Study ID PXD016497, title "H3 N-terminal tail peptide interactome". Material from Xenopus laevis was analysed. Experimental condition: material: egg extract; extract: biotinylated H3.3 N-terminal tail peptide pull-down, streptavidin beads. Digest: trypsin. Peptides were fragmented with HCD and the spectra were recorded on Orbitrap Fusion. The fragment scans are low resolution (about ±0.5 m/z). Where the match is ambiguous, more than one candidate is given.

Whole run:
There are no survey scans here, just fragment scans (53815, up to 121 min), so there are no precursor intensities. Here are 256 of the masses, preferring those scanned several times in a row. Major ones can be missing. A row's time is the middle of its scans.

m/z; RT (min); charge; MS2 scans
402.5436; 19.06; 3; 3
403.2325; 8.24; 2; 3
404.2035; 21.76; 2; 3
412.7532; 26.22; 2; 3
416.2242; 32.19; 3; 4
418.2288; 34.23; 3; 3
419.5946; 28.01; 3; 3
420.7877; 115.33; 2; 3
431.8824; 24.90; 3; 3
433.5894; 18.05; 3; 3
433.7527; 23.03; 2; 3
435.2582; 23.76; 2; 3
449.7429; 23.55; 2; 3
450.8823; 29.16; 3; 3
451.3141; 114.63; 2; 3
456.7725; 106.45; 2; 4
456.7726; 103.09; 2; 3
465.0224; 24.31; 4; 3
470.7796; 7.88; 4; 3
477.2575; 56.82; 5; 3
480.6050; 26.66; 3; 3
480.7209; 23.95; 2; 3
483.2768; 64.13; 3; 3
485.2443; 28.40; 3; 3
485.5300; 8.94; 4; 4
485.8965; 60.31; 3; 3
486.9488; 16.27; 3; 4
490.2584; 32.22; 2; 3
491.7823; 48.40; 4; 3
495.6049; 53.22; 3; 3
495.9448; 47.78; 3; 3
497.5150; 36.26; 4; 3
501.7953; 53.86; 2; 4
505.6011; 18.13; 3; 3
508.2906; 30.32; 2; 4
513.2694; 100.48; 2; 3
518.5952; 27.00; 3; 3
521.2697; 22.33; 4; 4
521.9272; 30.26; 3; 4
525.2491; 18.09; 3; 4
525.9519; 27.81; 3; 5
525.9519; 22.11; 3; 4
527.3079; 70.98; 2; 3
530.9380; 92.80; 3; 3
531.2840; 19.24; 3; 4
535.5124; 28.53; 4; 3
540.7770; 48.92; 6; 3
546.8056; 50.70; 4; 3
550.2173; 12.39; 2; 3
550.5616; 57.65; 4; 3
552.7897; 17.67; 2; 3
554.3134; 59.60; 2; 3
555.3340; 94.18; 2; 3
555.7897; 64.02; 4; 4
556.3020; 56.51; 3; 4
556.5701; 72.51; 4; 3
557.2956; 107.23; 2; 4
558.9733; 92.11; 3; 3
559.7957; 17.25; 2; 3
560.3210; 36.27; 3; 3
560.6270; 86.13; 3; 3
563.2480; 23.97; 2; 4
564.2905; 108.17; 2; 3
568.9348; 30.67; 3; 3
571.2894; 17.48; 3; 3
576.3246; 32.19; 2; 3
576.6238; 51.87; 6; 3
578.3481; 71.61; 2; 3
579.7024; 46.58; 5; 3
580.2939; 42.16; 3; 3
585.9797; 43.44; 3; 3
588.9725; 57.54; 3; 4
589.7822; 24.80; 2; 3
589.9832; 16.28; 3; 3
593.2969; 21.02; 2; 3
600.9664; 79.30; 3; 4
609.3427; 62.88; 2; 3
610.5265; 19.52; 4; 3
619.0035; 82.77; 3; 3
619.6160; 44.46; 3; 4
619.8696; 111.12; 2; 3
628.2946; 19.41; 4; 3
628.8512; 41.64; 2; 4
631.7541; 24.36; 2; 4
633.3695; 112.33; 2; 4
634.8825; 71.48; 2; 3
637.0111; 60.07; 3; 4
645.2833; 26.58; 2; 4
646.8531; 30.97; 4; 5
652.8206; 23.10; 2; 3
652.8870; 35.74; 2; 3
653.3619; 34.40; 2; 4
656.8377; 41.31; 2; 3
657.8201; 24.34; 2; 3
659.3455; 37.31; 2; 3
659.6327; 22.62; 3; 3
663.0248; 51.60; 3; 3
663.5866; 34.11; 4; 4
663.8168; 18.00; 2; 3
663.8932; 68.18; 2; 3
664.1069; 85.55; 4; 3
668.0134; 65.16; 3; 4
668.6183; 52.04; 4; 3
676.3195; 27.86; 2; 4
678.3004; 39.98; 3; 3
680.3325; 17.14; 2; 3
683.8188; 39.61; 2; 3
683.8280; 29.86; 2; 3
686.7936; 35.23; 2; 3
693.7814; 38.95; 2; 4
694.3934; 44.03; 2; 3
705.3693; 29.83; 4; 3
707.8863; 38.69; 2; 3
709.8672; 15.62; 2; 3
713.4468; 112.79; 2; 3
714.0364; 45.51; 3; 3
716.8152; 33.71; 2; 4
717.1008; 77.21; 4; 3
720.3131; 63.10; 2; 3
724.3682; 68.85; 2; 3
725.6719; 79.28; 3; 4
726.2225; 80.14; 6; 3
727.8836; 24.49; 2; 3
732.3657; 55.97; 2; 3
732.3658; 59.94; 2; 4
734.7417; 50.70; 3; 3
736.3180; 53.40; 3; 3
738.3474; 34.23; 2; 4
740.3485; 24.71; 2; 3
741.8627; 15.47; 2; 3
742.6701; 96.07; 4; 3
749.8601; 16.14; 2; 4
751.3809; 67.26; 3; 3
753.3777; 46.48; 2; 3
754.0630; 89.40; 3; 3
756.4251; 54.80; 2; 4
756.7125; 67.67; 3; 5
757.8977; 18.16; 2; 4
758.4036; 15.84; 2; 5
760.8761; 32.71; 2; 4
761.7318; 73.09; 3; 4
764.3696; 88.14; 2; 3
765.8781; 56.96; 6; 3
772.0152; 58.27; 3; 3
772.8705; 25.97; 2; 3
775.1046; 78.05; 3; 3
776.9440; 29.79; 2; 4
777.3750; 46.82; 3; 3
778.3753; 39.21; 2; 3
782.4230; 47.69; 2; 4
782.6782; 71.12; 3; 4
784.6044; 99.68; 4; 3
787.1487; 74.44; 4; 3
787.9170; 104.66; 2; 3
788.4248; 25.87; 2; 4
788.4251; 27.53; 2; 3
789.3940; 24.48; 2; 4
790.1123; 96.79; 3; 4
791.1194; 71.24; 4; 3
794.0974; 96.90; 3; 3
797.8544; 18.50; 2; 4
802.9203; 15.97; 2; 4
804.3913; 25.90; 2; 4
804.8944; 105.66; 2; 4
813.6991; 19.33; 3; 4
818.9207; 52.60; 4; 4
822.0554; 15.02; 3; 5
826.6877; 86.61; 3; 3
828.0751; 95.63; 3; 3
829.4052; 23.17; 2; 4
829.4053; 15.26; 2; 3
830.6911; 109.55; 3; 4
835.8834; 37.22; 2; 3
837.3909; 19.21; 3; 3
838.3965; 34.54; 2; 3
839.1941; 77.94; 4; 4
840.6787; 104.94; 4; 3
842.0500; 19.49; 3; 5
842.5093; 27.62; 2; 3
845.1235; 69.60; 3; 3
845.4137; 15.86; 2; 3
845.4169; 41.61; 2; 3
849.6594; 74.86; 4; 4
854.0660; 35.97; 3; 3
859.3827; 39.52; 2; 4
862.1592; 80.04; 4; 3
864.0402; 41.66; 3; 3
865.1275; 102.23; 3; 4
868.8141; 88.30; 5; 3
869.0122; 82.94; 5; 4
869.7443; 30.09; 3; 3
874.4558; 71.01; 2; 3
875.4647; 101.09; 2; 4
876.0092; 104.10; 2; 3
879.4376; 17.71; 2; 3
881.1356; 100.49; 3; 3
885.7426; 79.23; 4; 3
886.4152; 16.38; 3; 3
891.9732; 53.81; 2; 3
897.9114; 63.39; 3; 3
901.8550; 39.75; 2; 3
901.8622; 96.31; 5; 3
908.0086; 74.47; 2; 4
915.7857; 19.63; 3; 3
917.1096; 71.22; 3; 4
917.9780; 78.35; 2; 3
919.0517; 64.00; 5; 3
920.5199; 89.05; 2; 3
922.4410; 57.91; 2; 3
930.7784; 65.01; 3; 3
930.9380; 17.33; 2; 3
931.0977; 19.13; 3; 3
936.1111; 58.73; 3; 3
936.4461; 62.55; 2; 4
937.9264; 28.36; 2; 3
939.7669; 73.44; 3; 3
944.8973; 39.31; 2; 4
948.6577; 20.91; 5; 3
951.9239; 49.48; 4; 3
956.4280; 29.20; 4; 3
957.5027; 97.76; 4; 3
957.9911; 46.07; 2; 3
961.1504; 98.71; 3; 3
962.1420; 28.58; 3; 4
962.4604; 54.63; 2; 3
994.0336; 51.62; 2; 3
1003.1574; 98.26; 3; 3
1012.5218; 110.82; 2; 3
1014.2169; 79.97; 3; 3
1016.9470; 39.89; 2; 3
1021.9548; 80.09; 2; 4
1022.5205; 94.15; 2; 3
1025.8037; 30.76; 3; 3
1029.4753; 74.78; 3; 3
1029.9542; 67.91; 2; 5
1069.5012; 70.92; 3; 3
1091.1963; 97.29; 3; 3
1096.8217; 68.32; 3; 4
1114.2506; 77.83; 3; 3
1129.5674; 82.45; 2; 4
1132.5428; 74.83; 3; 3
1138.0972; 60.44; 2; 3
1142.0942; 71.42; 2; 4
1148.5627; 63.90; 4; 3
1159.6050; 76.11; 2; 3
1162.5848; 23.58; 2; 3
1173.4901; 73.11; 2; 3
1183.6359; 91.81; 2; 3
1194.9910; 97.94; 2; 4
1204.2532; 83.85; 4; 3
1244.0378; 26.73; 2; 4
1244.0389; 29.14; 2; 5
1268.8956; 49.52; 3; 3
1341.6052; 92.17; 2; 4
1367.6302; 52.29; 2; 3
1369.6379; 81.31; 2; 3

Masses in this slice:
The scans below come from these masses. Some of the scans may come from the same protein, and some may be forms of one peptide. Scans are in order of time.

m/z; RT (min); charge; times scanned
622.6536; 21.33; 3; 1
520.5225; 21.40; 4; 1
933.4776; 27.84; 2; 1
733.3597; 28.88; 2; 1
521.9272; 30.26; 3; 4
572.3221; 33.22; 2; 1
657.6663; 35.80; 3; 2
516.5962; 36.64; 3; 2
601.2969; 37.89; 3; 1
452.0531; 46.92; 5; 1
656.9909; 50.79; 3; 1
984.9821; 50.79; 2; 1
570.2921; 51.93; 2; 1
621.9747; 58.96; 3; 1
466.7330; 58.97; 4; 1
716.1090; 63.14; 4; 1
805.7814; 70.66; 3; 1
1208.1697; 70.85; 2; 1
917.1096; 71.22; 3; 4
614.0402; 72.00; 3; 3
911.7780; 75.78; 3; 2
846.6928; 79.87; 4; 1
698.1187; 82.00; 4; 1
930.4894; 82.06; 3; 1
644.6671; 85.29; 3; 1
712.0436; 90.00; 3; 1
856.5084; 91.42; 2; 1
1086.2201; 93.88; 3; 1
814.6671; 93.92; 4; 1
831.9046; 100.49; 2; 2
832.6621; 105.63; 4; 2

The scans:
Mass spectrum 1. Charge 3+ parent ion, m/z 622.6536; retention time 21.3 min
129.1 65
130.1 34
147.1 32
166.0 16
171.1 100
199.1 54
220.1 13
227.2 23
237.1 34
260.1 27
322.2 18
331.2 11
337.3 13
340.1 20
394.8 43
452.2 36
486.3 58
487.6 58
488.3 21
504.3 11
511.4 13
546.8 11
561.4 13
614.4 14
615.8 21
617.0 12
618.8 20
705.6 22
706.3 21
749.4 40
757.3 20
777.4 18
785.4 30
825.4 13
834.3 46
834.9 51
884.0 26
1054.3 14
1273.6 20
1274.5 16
Proposed peptide: VVVASHDSYMYKPELK (prob. 0.99)
Fragment assignments:
147.1  y1
260.1  y2
486.3  y4
614.4  y5
777.4  y6
1273.6  y10
705.6  y11 2+
749.4  y12 2+
834.3  y14 2+
884.0  y15 2+
199.1  b2
129.1  y1-H2O
825.4  y14-H2O 2+
171.1  a2
1274.5  y10 isotope

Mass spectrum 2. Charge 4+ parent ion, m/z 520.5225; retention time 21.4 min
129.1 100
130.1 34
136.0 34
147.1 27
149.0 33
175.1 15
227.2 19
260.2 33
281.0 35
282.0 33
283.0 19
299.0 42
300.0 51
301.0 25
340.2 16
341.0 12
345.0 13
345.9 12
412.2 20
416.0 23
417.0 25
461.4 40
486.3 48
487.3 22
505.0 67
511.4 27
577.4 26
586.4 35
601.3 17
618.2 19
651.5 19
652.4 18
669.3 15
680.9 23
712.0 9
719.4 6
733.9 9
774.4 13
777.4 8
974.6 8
Relative to scan 1, this peptide measures about 213.12 Da heavier. The peaks in common include that scan's y1, y2, y4 and y6. Moved by the same mass: scan 1's b2 to 412.2 (b4 here).
Proposed peptide: GRVVVASHDSYMYKPELK (prob. 0.99)
Fragment assignments:
147.1  y1
260.2  y2
486.3  y4
777.4  y6
412.2  b4
511.4  b5
669.3  b7
461.4  b9 2+
505.0  b10 2+
586.4  b11 2+
129.1  y1-H2O
577.4  b11-H2O 2+
136.0  imm. Y

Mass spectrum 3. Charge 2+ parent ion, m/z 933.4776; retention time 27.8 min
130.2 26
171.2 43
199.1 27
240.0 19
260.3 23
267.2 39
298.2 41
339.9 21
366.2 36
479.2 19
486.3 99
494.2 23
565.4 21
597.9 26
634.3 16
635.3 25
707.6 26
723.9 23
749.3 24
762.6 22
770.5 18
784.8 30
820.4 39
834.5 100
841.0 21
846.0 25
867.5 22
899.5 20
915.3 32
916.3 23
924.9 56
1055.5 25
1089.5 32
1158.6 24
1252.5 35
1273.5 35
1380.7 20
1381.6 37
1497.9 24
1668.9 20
The same neutral mass as scan 1, at another charge, but 7 min later. The peaks in common include scan 1's b2, y2, y4, y10, y12 2+ and y14 2+.
Proposed peptide: VVVASHDSYMYKPELK (prob. 0.99)
Fragment assignments:
260.3  y2
486.3  y4
1158.6  y9
1273.5  y10
1497.9  y12
749.3  y12 2+
784.8  y13 2+
834.5  y14 2+
199.1  b2
298.2  b3
1089.5  b10
1252.5  b11
1380.7  b12
130.2  y1-NH3
171.2  a2
565.4  a6

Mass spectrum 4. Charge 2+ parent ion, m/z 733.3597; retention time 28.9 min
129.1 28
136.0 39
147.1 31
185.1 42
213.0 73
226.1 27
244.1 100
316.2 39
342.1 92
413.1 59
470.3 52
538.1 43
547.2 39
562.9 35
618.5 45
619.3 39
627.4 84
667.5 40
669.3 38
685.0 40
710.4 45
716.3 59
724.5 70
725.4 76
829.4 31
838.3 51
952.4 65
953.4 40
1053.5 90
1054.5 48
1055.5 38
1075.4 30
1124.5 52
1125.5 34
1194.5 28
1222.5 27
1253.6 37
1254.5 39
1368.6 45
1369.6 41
Proposed peptide: PDEATNQYRFPK (prob. 0.99)
Fragment assignments:
147.1  y1
244.1  y2
547.2  y4
710.4  y5
838.3  y6
952.4  y7
1053.5  y8
1124.5  y9
562.9  y9 2+
1253.6  y10
627.4  y10 2+
1368.6  y11
685.0  y11 2+
213.0  b2
342.1  b3
413.1  b4
1075.4  b9
538.1  b9 2+
1222.5  b10
129.1  y1-H2O
226.1  y2-H2O
185.1  a2
1194.5  a10
724.5  prec-H2O 2+
136.0  imm. Y
953.4  y7 isotope
1054.5  y8 isotope
1125.5  y9 isotope
1369.6  y11 isotope

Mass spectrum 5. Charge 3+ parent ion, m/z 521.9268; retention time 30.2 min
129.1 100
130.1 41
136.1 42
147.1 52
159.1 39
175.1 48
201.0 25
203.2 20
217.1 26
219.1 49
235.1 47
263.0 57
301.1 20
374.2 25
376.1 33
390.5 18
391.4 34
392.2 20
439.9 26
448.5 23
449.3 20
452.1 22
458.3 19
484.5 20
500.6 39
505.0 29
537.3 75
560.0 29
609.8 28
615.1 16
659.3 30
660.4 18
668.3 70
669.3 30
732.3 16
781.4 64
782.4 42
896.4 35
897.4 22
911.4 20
Proposed peptide: M(+15.99)VVVAHENYLNMK (prob. 0.99)
Fragment assignments:
147.1  y1
668.3  y5
911.4  y7
609.8  y10 2+
659.3  y11 2+
896.4  b8
448.5  b8 2+
129.1  y1-H2O
219.1  a2
374.2  y3-H2O or y9 3+
439.9  b8-H2O 2+ or y11 3+
136.1  imm. Y
669.3  y5 isotope
897.4  b8 isotope

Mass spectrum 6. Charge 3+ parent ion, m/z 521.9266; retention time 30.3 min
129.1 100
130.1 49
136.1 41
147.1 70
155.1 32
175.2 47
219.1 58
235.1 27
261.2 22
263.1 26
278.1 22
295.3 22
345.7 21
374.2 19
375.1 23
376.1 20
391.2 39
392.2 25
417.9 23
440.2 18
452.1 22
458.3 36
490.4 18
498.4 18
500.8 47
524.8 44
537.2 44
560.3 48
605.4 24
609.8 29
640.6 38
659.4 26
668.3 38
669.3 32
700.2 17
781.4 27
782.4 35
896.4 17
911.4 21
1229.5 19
Same precursor as scan 5 and at about the same time. The peaks in common include that scan's b8, y1, y5, y7, y10 2+ and y11 2+.
Proposed peptide: M(+15.99)VVVAHENYLNMK (prob. 0.99)
Fragment assignments:
147.1  y1
278.1  y2
668.3  y5
911.4  y7
524.8  y8 2+
560.3  y9 2+
609.8  y10 2+
659.4  y11 2+
896.4  b8
129.1  y1-H2O
261.2  y2-NH3
375.1  y3-NH3
219.1  a2
374.2  y3-H2O or y9 3+
782.4  y6 or b7
136.1  imm. Y

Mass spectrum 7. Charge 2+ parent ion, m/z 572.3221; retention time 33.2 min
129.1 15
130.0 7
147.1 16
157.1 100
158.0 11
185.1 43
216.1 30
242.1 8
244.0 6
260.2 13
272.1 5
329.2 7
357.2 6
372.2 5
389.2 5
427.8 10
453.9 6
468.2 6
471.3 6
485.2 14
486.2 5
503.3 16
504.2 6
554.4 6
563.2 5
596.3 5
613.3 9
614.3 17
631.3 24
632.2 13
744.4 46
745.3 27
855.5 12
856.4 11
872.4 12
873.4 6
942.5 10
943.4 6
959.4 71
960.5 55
Proposed peptide: ALSQLQNELK (prob. 0.99)
Fragment assignments:
147.1  y1
260.2  y2
389.2  y3
503.3  y4
631.3  y5
744.4  y6
872.4  y7
959.4  y8
185.1  b2
272.1  b3
129.1  y1-H2O
242.1  y2-H2O
485.2  y4-H2O
614.3  y5-NH3
855.5  y7-NH3
427.8  y7-H2O 2+
942.5  y8-NH3
471.3  y8-H2O 2+
157.1  a2
244.0  a3
613.3  y5-H2O or a6
563.2  prec-H2O 2+
504.2  y4 isotope
632.2  y5 isotope
745.3  y6 isotope
873.4  y7 isotope
943.4  y8-NH3 isotope
960.5  y8 isotope

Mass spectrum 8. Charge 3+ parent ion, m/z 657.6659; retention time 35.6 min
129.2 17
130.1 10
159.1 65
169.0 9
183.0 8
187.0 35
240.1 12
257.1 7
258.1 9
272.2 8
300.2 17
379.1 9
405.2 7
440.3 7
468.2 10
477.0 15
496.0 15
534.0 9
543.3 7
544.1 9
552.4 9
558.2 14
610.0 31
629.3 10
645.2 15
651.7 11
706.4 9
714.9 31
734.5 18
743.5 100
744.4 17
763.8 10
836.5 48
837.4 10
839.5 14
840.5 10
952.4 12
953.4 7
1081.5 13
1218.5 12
Proposed peptide: EGLWGPIHELGHNQQQK (prob. 0.99)
Fragment assignments:
645.2  y5
839.5  y7
952.4  y8
1081.5  y9
1218.5  y10
610.0  y10 2+
714.9  y12 2+
743.5  y13 2+
496.0  y13 3+
836.5  y14 2+
187.0  b2
300.2  b3
543.3  b5
129.2  y1-H2O
257.1  y2-H2O
258.1  y2-NH3
734.5  y13-H2O 2+
169.0  b2-H2O
272.2  a3
468.2  b4-H2O or y8-NH3 2+
477.0  y8 2+ or y12 3+
558.2  y14 3+ or b10-H2O 2+
651.7  prec-H2O 3+
159.1  imm. W
840.5  y7 isotope
953.4  y8 isotope

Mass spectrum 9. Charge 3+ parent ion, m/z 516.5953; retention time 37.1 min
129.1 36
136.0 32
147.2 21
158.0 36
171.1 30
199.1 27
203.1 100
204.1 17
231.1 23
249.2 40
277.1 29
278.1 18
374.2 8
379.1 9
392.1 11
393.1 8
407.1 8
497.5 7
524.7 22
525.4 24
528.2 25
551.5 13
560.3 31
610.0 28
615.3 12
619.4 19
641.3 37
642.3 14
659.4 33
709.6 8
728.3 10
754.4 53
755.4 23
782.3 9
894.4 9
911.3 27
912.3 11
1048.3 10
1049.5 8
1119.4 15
Against scan 6, this peptide measures about 15.99 Da lighter. Recurring here: that scan's y1, y2, y7, y8 2+, y9 2+, y10 2+ and y11 2+.
Proposed peptide: MVVVAHENYLNMK (prob. 0.99)
Fragment assignments:
147.2  y1
278.1  y2
392.1  y3
782.3  y6
911.3  y7
1048.3  y8
524.7  y8 2+
1119.4  y9
560.3  y9 2+
610.0  y10 2+
407.1  y10 3+
659.4  y11 2+
231.1  b2
129.1  y1-H2O
894.4  y7-NH3
203.1  a2
374.2  y3-H2O or y9 3+
136.0  imm. Y
912.3  y7 isotope
1049.5  y8 isotope

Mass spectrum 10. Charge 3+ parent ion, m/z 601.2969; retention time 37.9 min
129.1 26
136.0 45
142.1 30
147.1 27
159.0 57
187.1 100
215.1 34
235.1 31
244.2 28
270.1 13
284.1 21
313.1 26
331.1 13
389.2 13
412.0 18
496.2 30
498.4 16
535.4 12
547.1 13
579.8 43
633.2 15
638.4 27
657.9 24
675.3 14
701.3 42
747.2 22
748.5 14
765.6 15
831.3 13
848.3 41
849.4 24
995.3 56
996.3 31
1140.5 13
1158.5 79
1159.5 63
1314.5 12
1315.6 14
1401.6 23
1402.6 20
Proposed peptide: ITSVSGVYFTNHYGEK (prob. 0.99)
Fragment assignments:
147.1  y1
496.2  y4
633.2  y5
747.2  y6
848.3  y7
995.3  y8
498.4  y8 2+
1158.5  y9
579.8  y9 2+
1314.5  y11
657.9  y11 2+
1401.6  y12
701.3  y12 2+
215.1  b2
129.1  y1-H2O
831.3  y7-NH3
1140.5  y9-H2O
284.1  b3-H2O
187.1  a2
136.0  imm. Y
849.4  y7 isotope
996.3  y8 isotope
1159.5  y9 isotope
1402.6  y12 isotope

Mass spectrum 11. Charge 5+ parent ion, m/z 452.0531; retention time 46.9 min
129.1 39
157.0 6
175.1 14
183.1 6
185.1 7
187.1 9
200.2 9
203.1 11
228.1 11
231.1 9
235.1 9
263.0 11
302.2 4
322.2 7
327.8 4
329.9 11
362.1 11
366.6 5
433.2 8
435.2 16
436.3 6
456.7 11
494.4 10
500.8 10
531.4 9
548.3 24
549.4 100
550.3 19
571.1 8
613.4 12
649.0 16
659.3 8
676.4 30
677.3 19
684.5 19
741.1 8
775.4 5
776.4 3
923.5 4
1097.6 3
Proposed peptide: MMVAITELAAKPAKFPRPER (prob. 0.99)
Fragment assignments:
175.1  y1
327.8  y5 2+
500.8  y8 2+
1097.6  y9
549.4  y9 2+
613.4  y10 2+
649.0  y11 2+
684.5  y12 2+
456.7  y12 3+
741.1  y13 2+
494.4  y13 3+
263.0  b2
362.1  b3
433.2  b4
157.0  y1-H2O
235.1  a2

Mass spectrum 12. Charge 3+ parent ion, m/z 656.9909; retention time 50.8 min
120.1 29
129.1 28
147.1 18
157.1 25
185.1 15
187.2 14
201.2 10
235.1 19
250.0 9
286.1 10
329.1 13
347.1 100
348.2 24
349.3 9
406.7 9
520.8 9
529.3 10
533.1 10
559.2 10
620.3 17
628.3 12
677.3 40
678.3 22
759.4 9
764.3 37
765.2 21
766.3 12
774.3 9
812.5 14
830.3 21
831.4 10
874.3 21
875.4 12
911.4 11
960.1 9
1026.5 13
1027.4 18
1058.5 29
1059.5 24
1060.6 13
Proposed peptide: ALTKDVDSLDFSGSSVPCK (prob. 0.99)
Fragment assignments:
147.1  y1
250.0  y2
347.1  y3
620.3  y6
677.3  y7
764.3  y8
911.4  y9
1026.5  y10
185.1  b2
286.1  b3
529.3  b5
628.3  b6
830.3  b8
1058.5  b10
129.1  y1-H2O
329.1  y3-H2O
520.8  b10-H2O 2+
157.1  a2
120.1  imm. F
678.3  y7 isotope
765.2  y8 isotope
831.4  b8 isotope
1059.5  b10 isotope

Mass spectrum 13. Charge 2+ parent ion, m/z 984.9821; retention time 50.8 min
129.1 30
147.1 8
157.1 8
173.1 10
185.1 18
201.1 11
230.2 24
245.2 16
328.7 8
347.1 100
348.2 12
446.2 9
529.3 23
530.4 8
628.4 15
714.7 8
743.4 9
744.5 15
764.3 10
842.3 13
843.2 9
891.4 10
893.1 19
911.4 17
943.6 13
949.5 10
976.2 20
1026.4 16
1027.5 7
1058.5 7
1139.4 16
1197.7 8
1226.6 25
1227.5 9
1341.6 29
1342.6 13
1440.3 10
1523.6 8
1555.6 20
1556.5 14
The same neutral mass as scan 12, in a different charge state and at about the same time. Shared peaks include scan 12's b5, b6, b10, y1, y3, y8, y9 and y10.
Proposed peptide: ALTKDVDSLDFSGSSVPCK (prob. 0.99)
Fragment assignments:
147.1  y1
347.1  y3
446.2  y4
764.3  y8
911.4  y9
1026.4  y10
1226.6  y12
1341.6  y13
1555.6  y15
842.3  y16 2+
893.1  y17 2+
949.5  y18 2+
185.1  b2
529.3  b5
628.4  b6
743.4  b7
943.6  b9
1058.5  b10
1523.6  b15
129.1  y1-H2O
157.1  a2
976.2  prec-H2O 2+
530.4  b5 isotope
1027.5  y10 isotope
1227.5  y12 isotope
1342.6  y13 isotope
1556.5  y15 isotope

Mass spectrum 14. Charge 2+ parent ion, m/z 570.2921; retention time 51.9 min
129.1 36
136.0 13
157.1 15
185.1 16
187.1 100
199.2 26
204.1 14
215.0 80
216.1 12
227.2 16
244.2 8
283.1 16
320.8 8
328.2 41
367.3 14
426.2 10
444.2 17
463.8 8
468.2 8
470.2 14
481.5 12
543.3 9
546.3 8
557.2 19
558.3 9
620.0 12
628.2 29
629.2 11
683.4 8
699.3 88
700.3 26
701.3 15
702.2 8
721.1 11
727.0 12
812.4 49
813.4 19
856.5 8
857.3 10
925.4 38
Proposed peptide: DVLIAASCYGK (prob. 0.99)
Fragment assignments:
204.1  y2
367.3  y3
470.2  y4
557.2  y5
628.2  y6
699.3  y7
812.4  y8
925.4  y9
215.0  b2
328.2  b3
129.1  y1-H2O
187.1  a2
136.0  imm. Y
558.3  y5 isotope
629.2  y6 isotope
700.3  y7 isotope
813.4  y8 isotope

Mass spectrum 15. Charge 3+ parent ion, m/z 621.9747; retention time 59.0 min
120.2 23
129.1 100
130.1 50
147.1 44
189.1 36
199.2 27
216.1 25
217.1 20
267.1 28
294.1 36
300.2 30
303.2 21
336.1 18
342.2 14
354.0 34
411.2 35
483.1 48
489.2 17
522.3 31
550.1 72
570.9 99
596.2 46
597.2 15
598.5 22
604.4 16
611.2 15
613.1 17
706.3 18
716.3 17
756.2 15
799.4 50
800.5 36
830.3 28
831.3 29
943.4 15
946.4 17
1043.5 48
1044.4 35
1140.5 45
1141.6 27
Proposed peptide: SEHELKPPFSTWMFK (prob. 0.99)
Fragment assignments:
147.1  y1
294.1  y2
611.2  y4
799.4  y6
946.4  y7
1043.5  y8
522.3  y8 2+
1140.5  y9
570.9  y9 2+
756.2  y12 2+
550.1  y13 3+
354.0  b3
483.1  b4
596.2  b5
411.2  b7 2+
129.1  y1-H2O
336.1  b3-H2O
706.3  b6-H2O
189.1  a2
120.2  imm. F
597.2  b5 isotope
1044.4  y8 isotope
1141.6  y9 isotope

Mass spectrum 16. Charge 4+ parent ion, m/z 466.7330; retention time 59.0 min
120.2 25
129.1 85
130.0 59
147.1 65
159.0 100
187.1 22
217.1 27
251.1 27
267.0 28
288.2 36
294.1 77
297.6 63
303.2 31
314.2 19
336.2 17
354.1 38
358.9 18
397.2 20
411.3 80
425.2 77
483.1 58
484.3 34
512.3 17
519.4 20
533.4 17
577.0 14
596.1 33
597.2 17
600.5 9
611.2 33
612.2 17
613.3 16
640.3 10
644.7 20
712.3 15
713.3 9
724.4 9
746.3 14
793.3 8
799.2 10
The same neutral mass as scan 15, in a different charge state and at about the same time. Recurring here: scan 15's b3, b4, b5, b7 2+, y1, y2 and y4.
Proposed peptide: SEHELKPPFSTWMFK (prob. 0.99)
Fragment assignments:
147.1  y1
294.1  y2
425.2  y3
611.2  y4
712.3  y5
217.1  b2
354.1  b3
483.1  b4
596.1  b5
724.4  b6
411.3  b7 2+
533.4  b9 2+
577.0  b10 2+
129.1  y1-H2O
336.2  b3-H2O
120.2  imm. F
159.0  imm. W
597.2  b5 isotope
612.2  y4 isotope
713.3  y5 isotope

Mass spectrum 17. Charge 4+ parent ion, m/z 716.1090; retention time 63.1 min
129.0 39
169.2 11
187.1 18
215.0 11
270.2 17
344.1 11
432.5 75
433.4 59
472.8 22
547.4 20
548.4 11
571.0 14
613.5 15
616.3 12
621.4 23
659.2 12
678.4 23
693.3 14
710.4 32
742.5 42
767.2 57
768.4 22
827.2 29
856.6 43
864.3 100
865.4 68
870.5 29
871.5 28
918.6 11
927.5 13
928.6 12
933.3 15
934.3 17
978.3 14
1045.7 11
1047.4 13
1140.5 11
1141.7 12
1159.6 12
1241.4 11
Proposed peptide: KNIMEKEPAVTIEIDATNPGYDAWR (prob. 0.90)
Fragment assignments:
547.4  y4
710.4  y5
767.2  y6
864.3  y7
978.3  y8
616.3  b5
1140.5  b10
571.0  b10 2+
621.4  b11 2+
742.5  b13 2+
856.6  b15 2+
344.1  y2-NH3
215.0  a2
432.5  y3 or y7 2+
693.3  y5-NH3 or b19-H2O 3+
768.4  y6 isotope
865.4  y7 isotope

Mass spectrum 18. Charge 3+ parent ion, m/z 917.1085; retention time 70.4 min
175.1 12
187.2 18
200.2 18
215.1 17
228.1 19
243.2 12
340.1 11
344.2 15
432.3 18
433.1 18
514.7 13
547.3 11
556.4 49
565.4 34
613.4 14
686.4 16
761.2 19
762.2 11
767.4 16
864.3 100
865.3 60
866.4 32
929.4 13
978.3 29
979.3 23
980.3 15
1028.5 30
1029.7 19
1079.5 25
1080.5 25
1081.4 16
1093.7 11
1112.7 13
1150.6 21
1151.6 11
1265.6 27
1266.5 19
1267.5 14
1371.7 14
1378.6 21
Against scan 17, this peptide measures about 112.10 Da lighter. The peaks in common include scan 17's y4, y6, y7 and y8. Shifted by that mass, divided by the ion's charge: that scan's b10 to 1028.5 (b9 here), b10 2+ to 514.7 (b9 2+ here), b11 2+ to 565.4 (b10 2+ here), b13 2+ to 686.4 (b12 2+ here).
Proposed peptide: NIM(+15.99)EKEPAVTIEIDATNPGYDAWR (prob. 0.99)
Fragment assignments:
175.1  y1
432.3  y3
547.3  y4
767.4  y6
864.3  y7
978.3  y8
1079.5  y9
1150.6  y10
1265.6  y11
1378.6  y12
228.1  b2
761.2  b6
929.4  b8
1028.5  b9
514.7  b9 2+
565.4  b10 2+
1371.7  b12
686.4  b12 2+
344.2  y2-NH3
556.4  b10-H2O 2+
200.2  a2
762.2  b6 isotope
865.3  y7 isotope
979.3  y8 isotope
1029.7  b9 isotope
1151.6  y10 isotope
1266.5  y11 isotope

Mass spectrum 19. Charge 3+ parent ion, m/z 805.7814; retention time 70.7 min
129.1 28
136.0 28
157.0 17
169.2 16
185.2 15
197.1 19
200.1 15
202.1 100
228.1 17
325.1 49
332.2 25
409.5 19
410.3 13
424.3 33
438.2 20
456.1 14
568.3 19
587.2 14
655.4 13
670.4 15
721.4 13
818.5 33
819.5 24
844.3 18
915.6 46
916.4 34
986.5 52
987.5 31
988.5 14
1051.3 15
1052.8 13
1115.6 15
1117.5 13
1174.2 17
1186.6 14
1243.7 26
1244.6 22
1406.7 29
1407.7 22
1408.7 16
Proposed peptide: SNLGTIPVQVYGAEPAPIYIKGK (prob. 0.99)
Fragment assignments:
332.2  y3
721.4  y6
818.5  y7
986.5  y9
1115.6  y10
1186.6  y11
1243.7  y12
1406.7  y13
915.6  y17 2+
1051.3  y20 2+
202.1  b2
587.2  b11 2+
129.1  y1-H2O
456.1  b5-NH3
568.3  b6-H2O
655.4  a7
136.0  imm. Y
987.5  y9 isotope
1244.6  y12 isotope
1407.7  y13 isotope

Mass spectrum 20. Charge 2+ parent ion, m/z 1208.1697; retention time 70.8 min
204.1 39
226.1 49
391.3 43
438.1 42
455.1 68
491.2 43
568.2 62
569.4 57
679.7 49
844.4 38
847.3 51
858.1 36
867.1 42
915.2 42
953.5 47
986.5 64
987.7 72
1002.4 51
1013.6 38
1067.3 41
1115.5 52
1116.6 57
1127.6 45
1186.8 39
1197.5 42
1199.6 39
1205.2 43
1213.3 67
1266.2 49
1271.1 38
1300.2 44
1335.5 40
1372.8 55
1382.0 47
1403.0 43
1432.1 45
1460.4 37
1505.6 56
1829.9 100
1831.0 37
The same neutral mass as scan 19, at another charge and at about the same time. Shared peaks include scan 19's y9, y10 and y11.
Proposed peptide: SNLGTIPVQVYGAEPAPIYIKGK (prob. 0.90)
Fragment assignments:
204.1  y2
986.5  y9
1115.5  y10
1186.8  y11
1505.6  y14
867.1  y16 2+
1829.9  y17
455.1  b5-H2O
568.2  b6-H2O
1831.0  y17 isotope

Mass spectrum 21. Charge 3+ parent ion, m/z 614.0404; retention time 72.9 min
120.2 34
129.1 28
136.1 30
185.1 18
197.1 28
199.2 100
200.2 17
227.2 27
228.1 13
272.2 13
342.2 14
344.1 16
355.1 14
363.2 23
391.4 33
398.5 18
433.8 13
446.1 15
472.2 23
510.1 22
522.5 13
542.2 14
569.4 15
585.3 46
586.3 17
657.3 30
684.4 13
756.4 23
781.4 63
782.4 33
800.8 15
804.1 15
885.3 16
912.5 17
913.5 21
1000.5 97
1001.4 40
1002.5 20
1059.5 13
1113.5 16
Proposed peptide: KLLITGNTAFPVLVTPR (prob. 0.99)
Fragment assignments:
272.2  y2
472.2  y4
585.3  y5
684.4  y6
781.4  y7
391.4  y7 2+
569.4  b5
912.5  b9
1059.5  b10
355.1  b3 or y3-H2O
120.2  imm. F
586.3  y5 isotope
782.4  y7 isotope

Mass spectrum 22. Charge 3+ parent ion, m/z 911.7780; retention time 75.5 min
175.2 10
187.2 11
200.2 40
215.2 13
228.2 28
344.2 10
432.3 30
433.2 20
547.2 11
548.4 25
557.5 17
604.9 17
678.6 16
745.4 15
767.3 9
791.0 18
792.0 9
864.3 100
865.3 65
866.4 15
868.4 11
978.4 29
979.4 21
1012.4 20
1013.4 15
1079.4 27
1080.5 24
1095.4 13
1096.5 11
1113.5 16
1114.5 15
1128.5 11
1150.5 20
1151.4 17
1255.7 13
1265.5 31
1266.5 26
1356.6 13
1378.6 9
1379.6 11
Against scan 18, this peptide measures about 15.99 Da lighter. The peaks in common include scan 18's y4, y6, y7, y8, y9, y10, y11 and y12. Moved by the same mass, divided by the ion's charge: that scan's b10 2+ to 557.5, b12 2+ to 678.6.
Proposed peptide: NIMEKEPAVTIEIDATNPGYDAWR (prob. 0.99)
Fragment assignments:
175.2  y1
432.3  y3
547.2  y4
767.3  y6
864.3  y7
978.4  y8
1079.4  y9
1150.5  y10
1265.5  y11
1378.6  y12
228.2  b2
1113.5  b10
557.5  b10 2+
678.6  b12 2+
344.2  y2-NH3
1095.4  b10-H2O
200.2  a2
745.4  b6 or y13-H2O 2+
1012.4  b9 or b19 2+
865.3  y7 isotope
979.4  y8 isotope
1080.5  y9 isotope
1266.5  y11 isotope

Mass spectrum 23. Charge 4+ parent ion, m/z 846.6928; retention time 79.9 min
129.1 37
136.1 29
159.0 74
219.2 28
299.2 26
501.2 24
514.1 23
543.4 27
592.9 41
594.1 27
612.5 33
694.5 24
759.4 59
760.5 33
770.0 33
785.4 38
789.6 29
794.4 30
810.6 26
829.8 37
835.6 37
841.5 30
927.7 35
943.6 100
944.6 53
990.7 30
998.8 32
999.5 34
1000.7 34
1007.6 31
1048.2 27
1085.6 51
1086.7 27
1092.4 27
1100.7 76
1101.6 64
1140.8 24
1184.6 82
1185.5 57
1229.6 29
Proposed peptide: KTAVLVFPASAVWQGLQVQVGCHSDDLGSKDK (prob. 0.90)
Fragment assignments:
794.4  y15 2+
943.6  y18 2+
1007.6  y19 2+
1100.7  y20 2+
1229.6  y23 2+
612.5  b6
759.4  b7
927.7  b9
1085.6  b11
543.4  b11 2+
1184.6  b12
592.9  b12 2+
129.1  y1-H2O
159.0  imm. W
760.5  b7 isotope
1086.7  b11 isotope

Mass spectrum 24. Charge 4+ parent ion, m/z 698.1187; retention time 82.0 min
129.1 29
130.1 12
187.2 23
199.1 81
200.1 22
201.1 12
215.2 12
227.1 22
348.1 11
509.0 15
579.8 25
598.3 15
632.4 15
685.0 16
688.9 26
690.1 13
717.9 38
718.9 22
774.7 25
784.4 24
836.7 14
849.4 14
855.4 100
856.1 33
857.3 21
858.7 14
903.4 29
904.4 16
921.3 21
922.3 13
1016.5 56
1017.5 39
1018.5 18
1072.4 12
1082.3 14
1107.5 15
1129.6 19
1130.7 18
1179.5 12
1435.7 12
Proposed peptide: IISFVREGGGLLIGAQAWHWSYSNK (prob. 0.90)
Fragment assignments:
348.1  y3
598.3  y5
784.4  y6
921.3  y7
1107.5  y8
717.9  y12 2+
774.7  y13 2+
855.4  y23 3+
227.1  b2
1016.5  b10
509.0  b10 2+
1129.6  b11
129.1  y1-H2O
903.4  y7-H2O
199.1  a2
922.3  y7 isotope
1017.5  b10 isotope

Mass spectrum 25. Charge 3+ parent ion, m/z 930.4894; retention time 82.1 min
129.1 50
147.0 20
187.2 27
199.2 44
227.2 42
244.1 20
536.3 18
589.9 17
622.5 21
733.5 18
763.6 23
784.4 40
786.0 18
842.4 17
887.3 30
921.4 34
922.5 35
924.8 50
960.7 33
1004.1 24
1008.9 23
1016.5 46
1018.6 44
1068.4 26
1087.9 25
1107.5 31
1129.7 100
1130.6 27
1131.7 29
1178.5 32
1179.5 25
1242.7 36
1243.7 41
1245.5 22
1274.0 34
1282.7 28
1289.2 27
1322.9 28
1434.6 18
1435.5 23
The same neutral mass as scan 24, at another charge and at about the same time. The peaks in common include scan 24's b2, b10, b11, y6, y7 and y8.
Proposed peptide: IISFVREGGGLLIGAQAWHWSYSNK (prob. 0.90)
Fragment assignments:
147.0  y1
784.4  y6
921.4  y7
1107.5  y8
1178.5  y9
589.9  y9 2+
1434.6  y12
887.3  y15 2+
227.2  b2
1016.5  b10
1129.7  b11
1242.7  b12
842.4  b17 2+
129.1  y1-H2O
244.1  y2-NH3
733.5  b15-H2O 2+
199.2  a2
1087.9  b20-H2O 2+ or b20-NH3 2+
924.8  prec-H2O 3+
1130.6  b11 isotope
1179.5  y9 isotope

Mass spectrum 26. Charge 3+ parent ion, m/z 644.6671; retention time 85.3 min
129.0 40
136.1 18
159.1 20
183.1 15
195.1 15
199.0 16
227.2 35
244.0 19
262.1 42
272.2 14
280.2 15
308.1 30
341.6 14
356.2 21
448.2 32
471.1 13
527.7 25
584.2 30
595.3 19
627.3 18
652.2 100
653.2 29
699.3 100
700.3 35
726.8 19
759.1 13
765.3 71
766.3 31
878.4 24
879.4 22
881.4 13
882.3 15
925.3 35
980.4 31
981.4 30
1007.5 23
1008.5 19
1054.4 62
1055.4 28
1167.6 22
Proposed peptide: IRSLNDPEELLGFWDK (prob. 0.99)
Fragment assignments:
262.1  y2
448.2  y3
595.3  y4
652.2  y5
765.3  y6
878.4  y7
1007.5  y8
136.1  b2 2+
699.3  b6
925.3  b8
1054.4  b9
527.7  b9 2+
1167.6  b10
129.0  y1-H2O
244.0  y2-H2O
584.2  b10 2+ or b5
159.1  imm. W
653.2  y5 isotope
700.3  b6 isotope
766.3  y6 isotope
1055.4  b9 isotope

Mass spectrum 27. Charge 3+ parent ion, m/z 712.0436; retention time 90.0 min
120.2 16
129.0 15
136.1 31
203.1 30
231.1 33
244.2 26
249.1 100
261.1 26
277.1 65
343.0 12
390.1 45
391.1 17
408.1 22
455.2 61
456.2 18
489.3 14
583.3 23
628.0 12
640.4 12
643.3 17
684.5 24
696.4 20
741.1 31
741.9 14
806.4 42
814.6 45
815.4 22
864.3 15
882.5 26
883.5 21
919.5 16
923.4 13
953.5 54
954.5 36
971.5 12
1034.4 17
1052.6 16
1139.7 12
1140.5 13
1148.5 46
Proposed peptide: EFMVFLNNSVAWLKPNPK (prob. 0.99)
Fragment assignments:
244.2  y2
455.2  y4
583.3  y5
696.4  y6
882.5  y7
953.5  y8
1052.6  y9
1139.7  y10
684.5  y12 2+
741.1  y13 2+
814.6  y14 2+
277.1  b2
408.1  b3
129.0  y1-H2O
390.1  b3-H2O
249.1  a2
864.3  y15 2+ or b7-NH3
391.1  b3-H2O isotope
456.2  y4 isotope
954.5  y8 isotope

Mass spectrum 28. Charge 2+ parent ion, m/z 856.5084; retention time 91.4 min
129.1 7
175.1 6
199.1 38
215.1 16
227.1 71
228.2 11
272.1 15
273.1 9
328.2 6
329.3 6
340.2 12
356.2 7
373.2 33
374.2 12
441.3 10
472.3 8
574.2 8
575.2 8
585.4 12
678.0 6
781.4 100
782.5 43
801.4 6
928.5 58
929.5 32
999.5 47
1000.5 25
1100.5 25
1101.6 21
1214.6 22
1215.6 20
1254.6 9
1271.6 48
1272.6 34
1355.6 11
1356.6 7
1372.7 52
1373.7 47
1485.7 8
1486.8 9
Relative to scan 21, the neutral mass is about 128.10 Da lighter. Shared peaks include scan 21's y2, y4, y5 and y7. Shifted by that mass: that scan's b5 to 441.3 (b4 here).
Proposed peptide: LLITGNTAFPVLVTPR (prob. 0.99)
Fragment assignments:
175.1  y1
272.1  y2
373.2  y3
472.3  y4
585.4  y5
781.4  y7
928.5  y8
999.5  y9
1100.5  y10
1214.6  y11
1271.6  y12
1372.7  y13
1485.7  y14
227.1  b2
340.2  b3
441.3  b4
356.2  y3-NH3
1254.6  y12-NH3
1355.6  y13-NH3
678.0  y13-H2O 2+
199.1  a2
374.2  y3 isotope
782.5  y7 isotope
929.5  y8 isotope
1000.5  y9 isotope
1101.6  y10 isotope
1215.6  y11 isotope
1272.6  y12 isotope
1356.6  y13-NH3 isotope
1373.7  y13 isotope
1486.8  y14 isotope

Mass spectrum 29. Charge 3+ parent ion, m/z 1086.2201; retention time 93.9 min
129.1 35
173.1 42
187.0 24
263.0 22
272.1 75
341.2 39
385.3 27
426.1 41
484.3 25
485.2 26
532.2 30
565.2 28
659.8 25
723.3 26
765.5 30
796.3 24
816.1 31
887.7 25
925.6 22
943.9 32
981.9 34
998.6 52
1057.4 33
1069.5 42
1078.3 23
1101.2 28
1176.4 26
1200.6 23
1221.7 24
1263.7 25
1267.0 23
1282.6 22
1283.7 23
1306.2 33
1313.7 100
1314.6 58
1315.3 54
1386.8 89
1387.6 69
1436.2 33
Proposed peptide: TAVLVFPASAVWQGLQVQVGCHSDDLGSKDK with an M+1 precursor (prob. 0.55) / other (prob. 0.45)
Fragment assignments:
943.9  y18 2+
1386.8  y26 2+
1436.2  y27 2+
173.1  b2
272.1  b3
385.3  b4
484.3  b5
1078.3  b21 2+
129.1  y1-H2O

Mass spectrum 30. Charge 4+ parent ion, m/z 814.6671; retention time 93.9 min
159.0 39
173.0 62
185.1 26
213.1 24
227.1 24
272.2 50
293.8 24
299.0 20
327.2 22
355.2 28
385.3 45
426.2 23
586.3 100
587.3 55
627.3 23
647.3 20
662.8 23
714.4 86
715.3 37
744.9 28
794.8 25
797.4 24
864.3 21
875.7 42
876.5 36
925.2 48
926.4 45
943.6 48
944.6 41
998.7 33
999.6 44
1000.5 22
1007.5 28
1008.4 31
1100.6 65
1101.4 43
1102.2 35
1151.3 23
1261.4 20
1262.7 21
Relative to scan 23, this peptide measures about 128.10 Da lighter. Recurring here: that scan's y15 2+, y18 2+, y19 2+ and y20 2+.
Proposed peptide: TAVLVFPASAVWQGLQVQVGCHSDDLGSKDK (prob. 0.90)
Fragment assignments:
647.3  y6
1261.4  y12
744.9  y14 2+
794.8  y15 2+
943.6  y18 2+
1007.5  y19 2+
1100.6  y20 2+
925.2  y26 3+
173.0  b2
272.2  b3
385.3  b4
875.7  b17-H2O 2+ or y25 3+
159.0  imm. W

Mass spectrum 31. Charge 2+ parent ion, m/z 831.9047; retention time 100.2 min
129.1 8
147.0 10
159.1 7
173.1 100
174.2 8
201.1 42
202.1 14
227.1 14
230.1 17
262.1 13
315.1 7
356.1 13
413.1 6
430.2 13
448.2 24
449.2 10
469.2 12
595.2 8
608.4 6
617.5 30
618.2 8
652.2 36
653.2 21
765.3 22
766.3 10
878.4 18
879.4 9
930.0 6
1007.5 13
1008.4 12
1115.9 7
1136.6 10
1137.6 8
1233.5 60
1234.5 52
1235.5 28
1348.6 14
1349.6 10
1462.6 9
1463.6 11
Compared with scan 26, this peptide measures about 269.18 Da lighter. Recurring here: that scan's y2, y3, y4, y5, y6, y7 and y8. Moved by the same mass: scan 26's b6 to 430.2 (b4 here).
Proposed peptide: SLNDPEELLGFWDK (prob. 0.99)
Fragment assignments:
147.0  y1
262.1  y2
448.2  y3
595.2  y4
652.2  y5
765.3  y6
878.4  y7
1007.5  y8
1136.6  y9
1233.5  y10
617.5  y10 2+
1348.6  y11
1462.6  y12
201.1  b2
315.1  b3
430.2  b4
129.1  y1-H2O
608.4  y10-H2O 2+
413.1  b4-NH3
173.1  a2
159.1  imm. W
449.2  y3 isotope
766.3  y6 isotope
879.4  y7 isotope
1137.6  y9 isotope
1234.5  y10 isotope
1349.6  y11 isotope
1463.6  y12 isotope

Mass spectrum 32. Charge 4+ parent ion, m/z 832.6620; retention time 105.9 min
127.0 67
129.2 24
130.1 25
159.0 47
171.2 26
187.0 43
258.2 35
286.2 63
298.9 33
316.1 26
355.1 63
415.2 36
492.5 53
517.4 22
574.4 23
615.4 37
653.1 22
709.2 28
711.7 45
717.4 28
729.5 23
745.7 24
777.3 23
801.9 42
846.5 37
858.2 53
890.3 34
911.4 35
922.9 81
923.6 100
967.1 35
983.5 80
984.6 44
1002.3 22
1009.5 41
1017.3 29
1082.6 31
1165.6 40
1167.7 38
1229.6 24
Proposed peptide: VWEFPPHTTEATCNLWSVFVHETVVGVSR (prob. 0.99)
Fragment assignments:
517.4  y5
717.4  y7
846.5  y8
983.5  y9
492.5  y9 2+
1082.6  y10
1229.6  y11
615.4  y11 2+
801.9  y14 2+
858.2  y15 2+
1017.3  y18 2+
1167.7  y21 2+
922.9  y25 3+
286.2  b2
415.2  b3
258.2  a2
159.0  imm. W
984.6  y9 isotope

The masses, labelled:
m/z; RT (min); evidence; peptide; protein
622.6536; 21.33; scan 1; VVVASHDSYMYKPELK; TRPM8 channel-associated factor homolog (A0A1L8GZZ1)
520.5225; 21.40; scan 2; GRVVVASHDSYMYKPELK; TRPM8 channel-associated factor homolog (A0A1L8GZZ1)
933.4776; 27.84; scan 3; VVVASHDSYMYKPELK; TRPM8 channel-associated factor homolog (A0A1L8GZZ1)
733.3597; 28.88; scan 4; PDEATNQYRFPK; TRPM8 channel-associated factor homolog (A0A1L8GZZ1)
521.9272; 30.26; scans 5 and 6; M(+15.99)VVVAHENYLNMK; TRPM8 channel-associated factor homolog (A0A1L8GZZ1)
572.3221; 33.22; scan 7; ALSQLQNELK; TRPM8 channel-associated factor homolog (A0A1L8GZZ1)
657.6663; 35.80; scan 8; EGLWGPIHELGHNQQQK; TRPM8 channel-associated factor homolog (A0A1L8GZZ1)
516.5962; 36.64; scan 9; MVVVAHENYLNMK; TRPM8 channel-associated factor homolog (A0A1L8GZZ1)
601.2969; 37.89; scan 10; ITSVSGVYFTNHYGEK; TRPM8 channel-associated factor homolog (A0A1L8GZZ1)
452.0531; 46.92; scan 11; MMVAITELAAKPAKFPRPER; TRPM8 channel-associated factor homolog (A0A1L8GZZ1)
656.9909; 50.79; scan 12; ALTKDVDSLDFSGSSVPCK; TRPM8 channel-associated factor homolog (A0A1L8GZZ1)
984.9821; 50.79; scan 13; ALTKDVDSLDFSGSSVPCK; TRPM8 channel-associated factor homolog (A0A1L8GZZ1)
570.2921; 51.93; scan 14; DVLIAASCYGK; TRPM8 channel-associated factor homolog (A0A1L8GZZ1)
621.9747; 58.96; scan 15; SEHELKPPFSTWMFK; TRPM8 channel-associated factor homolog (A0A1L8GZZ1)
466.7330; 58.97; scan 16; SEHELKPPFSTWMFK; TRPM8 channel-associated factor homolog (A0A1L8GZZ1)
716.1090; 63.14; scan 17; KNIMEKEPAVTIEIDATNPGYDAWR; TRPM8 channel-associated factor homolog (A0A1L8GZZ1)
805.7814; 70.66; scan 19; SNLGTIPVQVYGAEPAPIYIKGK; TRPM8 channel-associated factor homolog (A0A1L8GZZ1)
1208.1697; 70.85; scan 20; SNLGTIPVQVYGAEPAPIYIKGK; TRPM8 channel-associated factor homolog (A0A1L8GZZ1)
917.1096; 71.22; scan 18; NIM(+15.99)EKEPAVTIEIDATNPGYDAWR; TRPM8 channel-associated factor homolog (A0A1L8GZZ1)
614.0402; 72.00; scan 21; KLLITGNTAFPVLVTPR; TRPM8 channel-associated factor homolog (A0A1L8GZZ1)
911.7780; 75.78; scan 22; NIMEKEPAVTIEIDATNPGYDAWR; TRPM8 channel-associated factor homolog (A0A1L8GZZ1)
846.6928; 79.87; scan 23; KTAVLVFPASAVWQGLQVQVGCHSDDLGSKDK; TRPM8 channel-associated factor homolog (A0A1L8GZZ1)
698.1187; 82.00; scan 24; IISFVREGGGLLIGAQAWHWSYSNK; TRPM8 channel-associated factor homolog (A0A1L8GZZ1)
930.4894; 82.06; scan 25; IISFVREGGGLLIGAQAWHWSYSNK; TRPM8 channel-associated factor homolog (A0A1L8GZZ1)
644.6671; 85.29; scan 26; IRSLNDPEELLGFWDK; TRPM8 channel-associated factor homolog (A0A1L8GZZ1)
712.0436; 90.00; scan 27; EFMVFLNNSVAWLKPNPK; TRPM8 channel-associated factor homolog (A0A1L8GZZ1)
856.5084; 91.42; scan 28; LLITGNTAFPVLVTPR; TRPM8 channel-associated factor homolog (A0A1L8GZZ1)
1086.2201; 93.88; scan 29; TAVLVFPASAVWQGLQVQVGCHSDDLGSKDK with an M+1 precursor (uncertain); TRPM8 channel-associated factor homolog (A0A1L8GZZ1), if the peptide is right
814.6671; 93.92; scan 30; TAVLVFPASAVWQGLQVQVGCHSDDLGSKDK; TRPM8 channel-associated factor homolog (A0A1L8GZZ1)
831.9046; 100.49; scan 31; SLNDPEELLGFWDK; TRPM8 channel-associated factor homolog (A0A1L8GZZ1)
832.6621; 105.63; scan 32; VWEFPPHTTEATCNLWSVFVHETVVGVSR; TRPM8 channel-associated factor homolog (A0A1L8GZZ1)

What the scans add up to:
- Scans 1, 2, 3, 4, 5, 6, 7, 8, 9, 10, 11, 12, 13, 14, 15, 16, 17, 18, 19, 20, 21, 22, 23, 24, 25, 26, 27, 28, 30, 31 and 32: 23 peptides of TRPM8 channel-associated factor homolog (LOC108711268, A0A1L8GZZ1). These scans cover residues 9-43, 45-55, 58-88, 137-161, 173-188, 261-278, 401-437, 505-529, 539-570, 606-628, 662-697 and 734-779 of its 904 residues. Scan 29 may belong here too.